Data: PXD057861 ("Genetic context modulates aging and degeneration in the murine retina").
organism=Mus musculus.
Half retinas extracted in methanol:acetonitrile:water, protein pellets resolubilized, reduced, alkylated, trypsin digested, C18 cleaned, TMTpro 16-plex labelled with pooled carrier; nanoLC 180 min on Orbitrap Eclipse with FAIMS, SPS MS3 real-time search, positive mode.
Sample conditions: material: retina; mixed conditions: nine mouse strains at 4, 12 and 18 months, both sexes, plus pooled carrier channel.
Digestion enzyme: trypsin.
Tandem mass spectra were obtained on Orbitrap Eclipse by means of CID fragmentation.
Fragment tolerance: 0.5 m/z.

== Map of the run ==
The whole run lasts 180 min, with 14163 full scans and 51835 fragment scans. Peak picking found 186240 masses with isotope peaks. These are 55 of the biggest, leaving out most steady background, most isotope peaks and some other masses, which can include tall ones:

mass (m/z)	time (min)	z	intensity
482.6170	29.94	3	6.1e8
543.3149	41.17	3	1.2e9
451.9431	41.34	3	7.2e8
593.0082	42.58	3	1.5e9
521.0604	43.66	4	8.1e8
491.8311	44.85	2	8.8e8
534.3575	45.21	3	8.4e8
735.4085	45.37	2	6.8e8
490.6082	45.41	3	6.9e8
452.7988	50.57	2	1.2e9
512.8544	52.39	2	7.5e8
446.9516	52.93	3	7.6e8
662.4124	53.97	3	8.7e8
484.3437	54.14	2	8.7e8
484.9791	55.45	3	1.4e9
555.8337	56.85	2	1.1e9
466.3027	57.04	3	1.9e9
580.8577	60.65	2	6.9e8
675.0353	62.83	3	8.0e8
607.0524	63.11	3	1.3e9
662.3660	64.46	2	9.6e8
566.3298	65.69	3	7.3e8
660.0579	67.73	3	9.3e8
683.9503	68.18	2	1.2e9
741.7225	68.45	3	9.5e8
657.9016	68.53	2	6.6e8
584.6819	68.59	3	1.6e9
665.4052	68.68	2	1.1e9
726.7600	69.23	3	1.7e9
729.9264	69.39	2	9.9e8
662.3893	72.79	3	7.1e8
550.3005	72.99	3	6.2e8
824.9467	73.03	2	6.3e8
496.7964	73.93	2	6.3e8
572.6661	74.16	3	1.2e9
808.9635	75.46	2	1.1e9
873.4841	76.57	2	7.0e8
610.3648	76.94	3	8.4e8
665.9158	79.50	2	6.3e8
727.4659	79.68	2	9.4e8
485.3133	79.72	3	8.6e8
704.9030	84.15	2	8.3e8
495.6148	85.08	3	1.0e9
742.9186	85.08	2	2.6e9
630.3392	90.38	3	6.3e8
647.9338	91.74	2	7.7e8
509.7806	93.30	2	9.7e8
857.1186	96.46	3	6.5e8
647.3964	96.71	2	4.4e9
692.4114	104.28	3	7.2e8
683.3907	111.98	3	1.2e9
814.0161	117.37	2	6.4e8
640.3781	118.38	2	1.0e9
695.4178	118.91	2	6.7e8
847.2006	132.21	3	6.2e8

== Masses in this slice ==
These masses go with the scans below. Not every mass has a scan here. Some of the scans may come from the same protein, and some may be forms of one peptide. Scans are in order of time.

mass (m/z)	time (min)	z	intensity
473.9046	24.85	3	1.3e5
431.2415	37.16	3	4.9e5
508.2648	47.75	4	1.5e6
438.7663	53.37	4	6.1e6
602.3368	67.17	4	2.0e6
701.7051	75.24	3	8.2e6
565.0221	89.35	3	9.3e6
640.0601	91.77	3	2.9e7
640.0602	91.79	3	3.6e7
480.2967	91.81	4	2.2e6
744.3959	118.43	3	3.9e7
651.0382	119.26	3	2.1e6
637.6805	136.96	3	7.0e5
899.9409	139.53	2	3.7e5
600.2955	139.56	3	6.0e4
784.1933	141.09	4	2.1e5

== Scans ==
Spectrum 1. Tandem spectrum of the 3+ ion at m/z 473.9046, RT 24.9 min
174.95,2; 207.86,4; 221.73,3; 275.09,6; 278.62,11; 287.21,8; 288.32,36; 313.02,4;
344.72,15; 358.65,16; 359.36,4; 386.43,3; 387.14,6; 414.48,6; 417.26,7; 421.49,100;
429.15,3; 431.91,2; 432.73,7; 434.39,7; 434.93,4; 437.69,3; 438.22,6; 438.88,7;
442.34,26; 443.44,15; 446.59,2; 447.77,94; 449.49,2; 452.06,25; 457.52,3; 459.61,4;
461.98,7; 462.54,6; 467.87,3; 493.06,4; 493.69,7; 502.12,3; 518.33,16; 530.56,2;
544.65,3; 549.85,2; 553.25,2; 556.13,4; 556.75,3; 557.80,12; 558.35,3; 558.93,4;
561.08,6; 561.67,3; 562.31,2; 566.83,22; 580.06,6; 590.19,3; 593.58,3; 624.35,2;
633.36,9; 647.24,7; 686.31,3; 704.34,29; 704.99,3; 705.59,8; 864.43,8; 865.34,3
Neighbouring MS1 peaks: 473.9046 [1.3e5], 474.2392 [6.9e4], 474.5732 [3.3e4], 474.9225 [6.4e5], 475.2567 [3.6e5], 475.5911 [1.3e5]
Call: [+304.2071]-HNC[+57.0215]GETELR
Confidence in the match: 0.99
Source protein: DAZ-associated protein 1 (Dazap1, Q9JII5)
Explained peaks: 288.32 [y2] | 417.26 [y3] | 518.33 [y4] | 704.34 [y6] | 864.43 [y7] | 432.73 [y7²⁺] | 442.34 [b1] | 278.62 [b2²⁺] | 358.65 [b3²⁺] | 452.06 [b5²⁺] | 566.83 [b7²⁺] | 557.80 [b7-H2O²⁺] | 865.34 [y7 M+1]

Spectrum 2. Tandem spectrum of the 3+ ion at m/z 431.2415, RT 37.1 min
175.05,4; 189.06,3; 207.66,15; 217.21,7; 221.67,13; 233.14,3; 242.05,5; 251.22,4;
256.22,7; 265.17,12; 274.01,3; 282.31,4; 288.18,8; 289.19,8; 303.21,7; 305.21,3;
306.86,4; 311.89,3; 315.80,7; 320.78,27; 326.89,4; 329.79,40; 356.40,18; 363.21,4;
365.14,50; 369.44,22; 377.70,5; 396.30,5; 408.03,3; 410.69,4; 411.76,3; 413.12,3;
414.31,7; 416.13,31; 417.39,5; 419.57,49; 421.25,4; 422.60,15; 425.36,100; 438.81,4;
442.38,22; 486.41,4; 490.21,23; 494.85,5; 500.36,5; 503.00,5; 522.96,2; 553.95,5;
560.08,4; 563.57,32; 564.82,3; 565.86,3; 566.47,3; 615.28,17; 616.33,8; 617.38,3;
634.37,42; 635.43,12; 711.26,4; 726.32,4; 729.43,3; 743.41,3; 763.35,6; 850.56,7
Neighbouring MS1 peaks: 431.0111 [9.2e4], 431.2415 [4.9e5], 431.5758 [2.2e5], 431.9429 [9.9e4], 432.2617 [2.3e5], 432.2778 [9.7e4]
Call: [+304.2071]-HSEAFLQR
Confidence in the match: 0.99
Source protein: Mitochondrial import inner membrane translocase subunit Tim29 (Timm29, Q8BGX2)
Explained peaks: 303.21 [y2] | 416.13 [y3] | 563.57 [y4] | 282.31 [y4²⁺] | 634.37 [y5] | 763.35 [y6] | 850.56 [y7] | 442.38 [b1] | 221.67 [b1²⁺] | 265.17 [b2²⁺] | 329.79 [b3²⁺] | 729.43 [b4] | 365.14 [b4²⁺] | 356.40 [b4-H2O²⁺] | 414.31 [a1] | 425.36 [precursor-H2O³⁺] | 635.43 [y5 M+1]

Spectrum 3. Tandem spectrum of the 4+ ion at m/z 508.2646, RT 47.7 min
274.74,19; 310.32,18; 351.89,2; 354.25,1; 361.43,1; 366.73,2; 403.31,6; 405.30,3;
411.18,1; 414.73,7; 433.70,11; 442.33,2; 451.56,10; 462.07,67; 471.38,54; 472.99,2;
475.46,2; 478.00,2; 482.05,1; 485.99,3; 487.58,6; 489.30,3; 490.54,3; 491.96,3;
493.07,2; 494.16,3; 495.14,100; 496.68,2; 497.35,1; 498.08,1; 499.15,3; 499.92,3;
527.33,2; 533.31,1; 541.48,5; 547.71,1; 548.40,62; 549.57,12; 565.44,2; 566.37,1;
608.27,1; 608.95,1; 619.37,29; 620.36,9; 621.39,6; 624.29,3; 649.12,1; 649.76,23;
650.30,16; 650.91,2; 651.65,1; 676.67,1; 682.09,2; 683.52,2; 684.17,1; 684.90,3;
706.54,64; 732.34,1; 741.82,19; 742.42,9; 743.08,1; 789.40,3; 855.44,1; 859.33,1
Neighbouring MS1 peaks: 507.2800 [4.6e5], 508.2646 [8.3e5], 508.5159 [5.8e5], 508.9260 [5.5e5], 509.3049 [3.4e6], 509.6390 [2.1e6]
Call: [+304.2071]-HHNQPYC[+57.0215]GIAPYIR
Confidence in the match: 0.99
Source protein: U1 small nuclear ribonucleoprotein 70 kDa (Snrnp70, Q62376)
Explained peaks: 548.40 [y4] | 274.74 [y4²⁺] | 619.37 [y5] | 310.32 [y5²⁺] | 789.40 [y7] | 541.48 [b6²⁺] | 649.76 [b8²⁺] | 433.70 [b8³⁺] | 706.54 [b9²⁺] | 471.38 [b9³⁺] | 741.82 [b10²⁺] | 495.14 [b10³⁺] | 549.57 [y4 M+1] | 620.36 [y5 M+1]

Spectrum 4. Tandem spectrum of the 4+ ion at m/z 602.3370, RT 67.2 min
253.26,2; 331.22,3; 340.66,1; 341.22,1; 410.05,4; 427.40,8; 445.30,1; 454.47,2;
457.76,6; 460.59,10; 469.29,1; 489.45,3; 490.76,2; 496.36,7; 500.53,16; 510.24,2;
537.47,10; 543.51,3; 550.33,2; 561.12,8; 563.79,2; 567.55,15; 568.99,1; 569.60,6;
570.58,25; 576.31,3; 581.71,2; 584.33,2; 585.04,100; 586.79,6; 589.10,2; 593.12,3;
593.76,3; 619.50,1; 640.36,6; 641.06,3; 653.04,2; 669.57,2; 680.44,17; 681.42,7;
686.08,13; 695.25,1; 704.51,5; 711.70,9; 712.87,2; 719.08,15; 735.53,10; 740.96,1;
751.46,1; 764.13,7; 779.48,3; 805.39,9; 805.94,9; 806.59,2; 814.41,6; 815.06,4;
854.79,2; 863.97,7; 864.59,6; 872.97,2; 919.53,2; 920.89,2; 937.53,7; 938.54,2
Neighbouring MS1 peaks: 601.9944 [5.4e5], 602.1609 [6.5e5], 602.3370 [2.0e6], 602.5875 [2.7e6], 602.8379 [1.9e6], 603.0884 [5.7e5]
Call: [+304.2071]-FK[+304.2071]DPNC[+57.0215]VGTVLASRPH
Confidence in the match: 0.99
Source protein: DAZ-associated protein 1 (Dazap1, Q9JII5)
Explained peaks: 496.36 [y4] | 567.55 [y5] | 680.44 [y6] | 779.48 [y7] | 937.53 [y9] | 704.51 [y13²⁺] | 500.53 [b3²⁺] | 686.08 [b6²⁺] | 735.53 [b7²⁺] | 764.13 [b8²⁺] | 814.41 [b9²⁺] | 863.97 [b10²⁺] | 719.08 [b14³⁺] | 460.59 [y9-H2O²⁺] | 681.42 [y6 M+1] | 938.54 [y9 M+1]

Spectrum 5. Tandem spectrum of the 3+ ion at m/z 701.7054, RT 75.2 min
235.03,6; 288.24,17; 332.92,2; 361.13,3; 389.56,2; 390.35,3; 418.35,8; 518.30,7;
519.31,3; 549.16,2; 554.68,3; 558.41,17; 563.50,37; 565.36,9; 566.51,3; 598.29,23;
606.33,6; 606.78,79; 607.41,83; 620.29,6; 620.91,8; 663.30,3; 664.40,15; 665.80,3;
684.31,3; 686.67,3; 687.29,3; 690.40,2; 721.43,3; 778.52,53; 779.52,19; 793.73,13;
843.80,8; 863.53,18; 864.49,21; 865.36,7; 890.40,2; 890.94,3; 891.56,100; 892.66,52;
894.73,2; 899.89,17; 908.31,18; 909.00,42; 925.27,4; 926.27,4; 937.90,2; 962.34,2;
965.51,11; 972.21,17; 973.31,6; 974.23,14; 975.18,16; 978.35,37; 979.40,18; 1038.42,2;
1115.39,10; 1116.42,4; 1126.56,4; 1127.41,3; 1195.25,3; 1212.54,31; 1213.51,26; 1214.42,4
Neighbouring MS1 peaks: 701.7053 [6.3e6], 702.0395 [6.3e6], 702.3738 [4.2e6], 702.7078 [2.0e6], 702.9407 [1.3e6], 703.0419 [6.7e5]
Relative to scan 1, this peptide measures about 683.40 Da heavier. Shared peaks include that scan's y2, y4 and y7. Moved by the same mass, divided by the ion's charge: scan 1's b2²⁺ to 620.29 (b9²⁺ here), b5²⁺ to 793.73 (b12²⁺ here), b7²⁺ to 908.31 (b14²⁺ here).
Call: [+304.2071]-IFVGGIPHNC[+57.0215]GETELR
Confidence in the match: 0.99
Source protein: DAZ-associated protein 1 (Dazap1, Q9JII5)
Explained peaks: 288.24 [y2] | 518.30 [y4] | 864.49 [y7] | 978.35 [y8] | 1115.39 [y9] | 558.41 [y9²⁺] | 1212.54 [y10] | 606.78 [y10²⁺] | 663.30 [y11²⁺] | 418.35 [b1] | 565.36 [b2] | 664.40 [b3] | 721.43 [b4] | 778.52 [b5] | 891.56 [b6] | 563.50 [b8²⁺] | 620.29 [b9²⁺] | 793.73 [b12²⁺] | 908.31 [b14²⁺] | 687.29 [y6-NH3] | 390.35 [a1] | 863.53 [a6] | 843.80 [b13²⁺ or y15²⁺] | 899.89 [b14-H2O²⁺ or b14-NH3²⁺] | 519.31 [y4 M+1] | 566.51 [b2 M+1] | 779.52 [b5 M+1] | 865.36 [y7 M+1] | 892.66 [b6 M+1] | 979.40 [y8 M+1] | 1116.42 [y9 M+1] | 1213.51 [y10 M+1]

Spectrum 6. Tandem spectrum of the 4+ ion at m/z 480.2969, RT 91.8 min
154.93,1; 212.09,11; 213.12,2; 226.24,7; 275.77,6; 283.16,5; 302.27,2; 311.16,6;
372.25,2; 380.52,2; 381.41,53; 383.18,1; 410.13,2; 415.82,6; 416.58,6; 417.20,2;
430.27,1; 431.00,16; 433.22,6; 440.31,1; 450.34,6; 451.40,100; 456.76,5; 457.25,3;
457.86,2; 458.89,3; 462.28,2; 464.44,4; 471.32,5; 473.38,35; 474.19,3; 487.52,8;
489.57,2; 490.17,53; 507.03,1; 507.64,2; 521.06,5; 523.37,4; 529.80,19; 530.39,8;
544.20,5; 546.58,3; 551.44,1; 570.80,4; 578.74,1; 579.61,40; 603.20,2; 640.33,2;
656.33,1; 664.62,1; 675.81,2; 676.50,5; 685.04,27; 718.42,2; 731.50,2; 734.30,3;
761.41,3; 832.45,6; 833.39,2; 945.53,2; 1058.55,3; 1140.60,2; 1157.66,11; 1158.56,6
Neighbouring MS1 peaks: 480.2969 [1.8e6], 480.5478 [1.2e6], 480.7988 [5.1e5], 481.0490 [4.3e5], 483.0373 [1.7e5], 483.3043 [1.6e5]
Call: [+304.2071]-QIGDNLIVPGGVK[+304.2071]
Confidence in the match: 0.99
Source protein: Dihydropyrimidinase-related protein 3 (Dpysl3, Q62188)
Explained peaks: 451.40 [y1] | 226.24 [y1²⁺] | 275.77 [y2²⁺] | 761.41 [y5] | 381.41 [y5²⁺] | 431.00 [y6²⁺] | 487.52 [y7²⁺] | 544.20 [y8²⁺] | 433.22 [b1] | 718.42 [b4] | 832.45 [b5] | 945.53 [b6] | 473.38 [b6²⁺] | 1058.55 [b7] | 529.80 [b7²⁺] | 1157.66 [b8] | 579.61 [b8²⁺] | 685.04 [b11²⁺] | 464.44 [b6-H2O²⁺] | 833.39 [b5 M+1] | 1158.56 [b8 M+1]

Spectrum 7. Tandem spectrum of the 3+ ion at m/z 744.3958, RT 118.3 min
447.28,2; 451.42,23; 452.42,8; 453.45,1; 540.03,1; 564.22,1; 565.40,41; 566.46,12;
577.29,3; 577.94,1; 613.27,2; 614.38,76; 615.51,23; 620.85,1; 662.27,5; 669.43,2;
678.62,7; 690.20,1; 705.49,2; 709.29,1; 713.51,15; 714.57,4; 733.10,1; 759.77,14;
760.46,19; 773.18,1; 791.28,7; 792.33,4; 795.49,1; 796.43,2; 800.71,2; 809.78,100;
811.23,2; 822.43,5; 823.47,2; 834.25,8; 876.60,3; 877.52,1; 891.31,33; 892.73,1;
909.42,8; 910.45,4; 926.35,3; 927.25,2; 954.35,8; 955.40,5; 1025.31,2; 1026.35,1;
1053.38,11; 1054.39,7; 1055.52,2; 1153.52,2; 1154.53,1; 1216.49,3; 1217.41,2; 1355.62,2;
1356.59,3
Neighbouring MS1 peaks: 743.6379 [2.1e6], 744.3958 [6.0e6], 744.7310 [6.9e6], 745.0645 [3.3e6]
Call: [+304.2071]-FIPC[+57.0215]SPFSDYVYK[+304.2071]
Confidence in the match: 0.99
Source protein: Dihydropyrimidinase-related protein 3 (Dpysl3, Q62188)
Explained peaks: 451.42 [y1] | 614.38 [y2] | 713.51 [y3] | 876.60 [y4] | 613.27 [y7²⁺] | 705.49 [y9²⁺] | 834.25 [y11²⁺] | 565.40 [b2] | 822.43 [b4] | 909.42 [b5] | 577.29 [b7²⁺] | 1355.62 [b9] | 678.62 [b9²⁺] | 759.77 [b10²⁺] | 809.78 [b11²⁺] | 891.31 [b12²⁺] | 669.43 [b9-H2O²⁺] | 566.46 [b2 M+1] | 615.51 [y2 M+1] | 714.57 [y3 M+1] | 823.47 [b4 M+1] | 877.52 [y4 M+1] | 910.45 [b5 M+1]

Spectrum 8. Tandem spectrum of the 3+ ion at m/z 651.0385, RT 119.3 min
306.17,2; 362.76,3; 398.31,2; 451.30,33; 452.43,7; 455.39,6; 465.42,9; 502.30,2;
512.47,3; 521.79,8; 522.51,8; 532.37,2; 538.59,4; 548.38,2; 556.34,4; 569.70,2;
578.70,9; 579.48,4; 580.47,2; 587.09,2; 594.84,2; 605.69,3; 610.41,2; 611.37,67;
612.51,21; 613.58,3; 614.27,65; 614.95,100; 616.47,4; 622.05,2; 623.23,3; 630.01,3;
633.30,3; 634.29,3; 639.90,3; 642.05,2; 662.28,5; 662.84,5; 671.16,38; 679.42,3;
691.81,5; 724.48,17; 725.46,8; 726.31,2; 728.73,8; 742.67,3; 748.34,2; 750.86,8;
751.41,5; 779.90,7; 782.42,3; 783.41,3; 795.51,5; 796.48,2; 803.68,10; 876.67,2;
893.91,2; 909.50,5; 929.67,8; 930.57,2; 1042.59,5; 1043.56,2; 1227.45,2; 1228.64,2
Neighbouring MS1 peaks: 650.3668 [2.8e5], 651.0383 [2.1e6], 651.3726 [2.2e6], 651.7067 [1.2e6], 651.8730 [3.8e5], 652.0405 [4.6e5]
Call: [+304.2071]-TTAFGFLNALC[+57.0215]K[+304.2071]
Confidence in the match: 0.99
Source protein: Synaptic vesicle glycoprotein 2A (Sv2a, Q9JIS5)
Explained peaks: 451.30 [y1] | 611.37 [y2] | 306.17 [y2²⁺] | 724.48 [y3] | 362.76 [y3²⁺] | 795.51 [y4] | 909.50 [y5] | 782.42 [b5] | 929.67 [b6] | 465.42 [b6²⁺] | 1042.59 [b7] | 521.79 [b7²⁺] | 578.70 [b8²⁺] | 671.16 [b10²⁺] | 614.27 [b9²⁺ or y8²⁺] | 452.43 [y1 M+1] | 612.51 [y2 M+1] | 796.48 [y4 M+1] | 930.57 [b6 M+1] | 1043.56 [b7 M+1]

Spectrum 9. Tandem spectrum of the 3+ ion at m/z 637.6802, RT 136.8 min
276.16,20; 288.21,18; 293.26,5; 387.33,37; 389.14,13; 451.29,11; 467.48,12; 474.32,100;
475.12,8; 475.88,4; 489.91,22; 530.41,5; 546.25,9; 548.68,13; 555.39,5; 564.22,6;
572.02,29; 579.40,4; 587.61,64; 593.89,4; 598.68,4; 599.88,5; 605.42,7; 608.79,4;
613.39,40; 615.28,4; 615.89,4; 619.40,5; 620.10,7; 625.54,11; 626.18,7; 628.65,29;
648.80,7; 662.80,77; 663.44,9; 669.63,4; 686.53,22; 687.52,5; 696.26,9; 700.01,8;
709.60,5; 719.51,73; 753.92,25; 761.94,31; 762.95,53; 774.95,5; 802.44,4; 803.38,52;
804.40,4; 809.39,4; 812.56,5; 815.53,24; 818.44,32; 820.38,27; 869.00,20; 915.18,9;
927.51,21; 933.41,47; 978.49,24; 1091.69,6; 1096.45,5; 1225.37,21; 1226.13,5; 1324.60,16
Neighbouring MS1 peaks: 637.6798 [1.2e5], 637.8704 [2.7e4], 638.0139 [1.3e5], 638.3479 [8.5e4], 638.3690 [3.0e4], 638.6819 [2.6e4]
Call: no confident match

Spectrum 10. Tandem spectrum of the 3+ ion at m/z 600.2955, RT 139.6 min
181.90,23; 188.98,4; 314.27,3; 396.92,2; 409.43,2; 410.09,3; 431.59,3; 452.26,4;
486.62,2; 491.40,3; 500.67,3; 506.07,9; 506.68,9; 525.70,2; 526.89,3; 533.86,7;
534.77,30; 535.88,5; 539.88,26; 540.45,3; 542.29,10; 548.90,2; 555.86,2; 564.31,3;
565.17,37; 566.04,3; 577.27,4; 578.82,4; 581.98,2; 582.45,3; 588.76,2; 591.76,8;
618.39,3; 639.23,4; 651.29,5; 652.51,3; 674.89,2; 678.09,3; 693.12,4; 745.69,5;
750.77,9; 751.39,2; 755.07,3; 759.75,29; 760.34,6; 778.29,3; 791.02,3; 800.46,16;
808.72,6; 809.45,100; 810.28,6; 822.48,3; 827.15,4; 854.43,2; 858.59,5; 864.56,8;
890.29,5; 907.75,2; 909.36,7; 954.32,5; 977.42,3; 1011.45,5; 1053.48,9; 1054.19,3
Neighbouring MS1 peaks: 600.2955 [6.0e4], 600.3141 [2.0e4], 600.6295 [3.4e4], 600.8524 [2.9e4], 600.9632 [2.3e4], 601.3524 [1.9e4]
Compared with scan 7, the neutral mass is about 432.30 Da lighter. The peaks in common include that scan's b2, b4, b5, b10²⁺ and b11²⁺. Shifted by that mass: that scan's y2 to 181.90 (y1 here).
Call: [+304.2071]-FIPC[+57.0215]SPFSDYVY
Confidence in the match: 0.85
Close rivals: something unlisted, probability 0.15
Source protein: Dihydropyrimidinase-related protein 3 (Dpysl3, Q62188)
Explained peaks: 181.90 [y1] | 890.29 [y7] | 977.42 [y8] | 452.26 [b1] | 565.17 [b2] | 822.48 [b4] | 909.36 [b5] | 759.75 [b10²⁺] | 809.45 [b11²⁺] | 750.77 [b10-H2O²⁺] | 800.46 [b11-H2O²⁺] | 566.04 [b2 M+1]

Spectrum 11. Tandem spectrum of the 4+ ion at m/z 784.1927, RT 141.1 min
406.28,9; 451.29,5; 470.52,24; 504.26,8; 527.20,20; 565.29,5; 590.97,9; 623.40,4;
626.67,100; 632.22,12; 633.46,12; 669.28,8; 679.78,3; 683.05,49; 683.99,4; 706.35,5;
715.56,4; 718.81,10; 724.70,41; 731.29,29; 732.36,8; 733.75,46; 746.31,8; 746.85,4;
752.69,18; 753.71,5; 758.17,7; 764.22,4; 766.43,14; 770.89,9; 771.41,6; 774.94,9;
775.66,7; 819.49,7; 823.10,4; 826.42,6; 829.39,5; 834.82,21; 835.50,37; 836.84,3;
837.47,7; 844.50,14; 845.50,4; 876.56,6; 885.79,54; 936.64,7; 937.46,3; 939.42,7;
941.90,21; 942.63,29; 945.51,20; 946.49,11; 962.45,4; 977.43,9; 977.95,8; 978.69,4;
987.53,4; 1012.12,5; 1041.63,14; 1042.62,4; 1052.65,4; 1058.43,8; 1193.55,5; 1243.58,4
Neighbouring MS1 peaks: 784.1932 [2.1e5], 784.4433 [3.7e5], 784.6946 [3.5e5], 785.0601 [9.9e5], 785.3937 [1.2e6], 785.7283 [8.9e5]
Call: [+304.2071]-TPPPELLQALTTPGGLGQLTLVQEEAR
Confidence in the match: 0.99
Source protein: Huntingtin (Htt, P42859)
Explained peaks: 504.26 [y4] | 632.22 [y5] | 731.29 [y6] | 844.50 [y7] | 945.51 [y8] | 1243.58 [y11] | 834.82 [y16²⁺] | 885.79 [y17²⁺] | 941.90 [y18²⁺] | 977.43 [y19²⁺] | 406.28 [b1] | 939.42 [b6] | 470.52 [b6²⁺] | 1052.65 [b7] | 590.97 [b8²⁺] | 626.67 [b9²⁺] | 683.05 [b10²⁺] | 1041.63 [y20²⁺ or y9-NH3] | 732.36 [y6 M+1] | 845.50 [y7 M+1] | 946.49 [y8 M+1]

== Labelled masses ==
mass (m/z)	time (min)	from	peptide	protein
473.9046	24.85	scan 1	[+304.2071]-HNC[+57.0215]GETELR	Dazap1
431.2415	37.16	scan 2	[+304.2071]-HSEAFLQR	Timm29
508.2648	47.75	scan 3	[+304.2071]-HHNQPYC[+57.0215]GIAPYIR	Snrnp70
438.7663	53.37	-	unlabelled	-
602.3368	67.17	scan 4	[+304.2071]-FK[+304.2071]DPNC[+57.0215]VGTVLASRPH	Dazap1
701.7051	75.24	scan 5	[+304.2071]-IFVGGIPHNC[+57.0215]GETELR	Dazap1
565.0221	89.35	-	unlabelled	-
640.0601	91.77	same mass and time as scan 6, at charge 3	[+304.2071]-QIGDNLIVPGGVK[+304.2071]	Dpysl3
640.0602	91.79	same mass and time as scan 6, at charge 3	[+304.2071]-QIGDNLIVPGGVK[+304.2071]	Dpysl3
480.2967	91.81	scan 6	[+304.2071]-QIGDNLIVPGGVK[+304.2071]	Dpysl3
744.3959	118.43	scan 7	[+304.2071]-FIPC[+57.0215]SPFSDYVYK[+304.2071]	Dpysl3
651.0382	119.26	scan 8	[+304.2071]-TTAFGFLNALC[+57.0215]K[+304.2071]	Sv2a
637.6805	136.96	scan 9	unlabelled	-
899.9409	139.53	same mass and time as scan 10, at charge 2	[+304.2071]-FIPC[+57.0215]SPFSDYVY	Dpysl3
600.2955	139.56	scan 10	[+304.2071]-FIPC[+57.0215]SPFSDYVY	Dpysl3
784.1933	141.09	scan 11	[+304.2071]-TPPPELLQALTTPGGLGQLTLVQEEAR	Htt

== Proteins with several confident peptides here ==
- Scans 1, 4 and 5: 3 peptides of DAZ-associated protein 1 (Dazap1, Q9JII5). These scans cover residues 58-73 and 115-130 of its 406 residues.
- Scans 6, 7 and 10: 3 peptides of Dihydropyrimidinase-related protein 3 (Dpysl3, Q62188). These scans cover residues 44-56 and 468-480 of its 570 residues.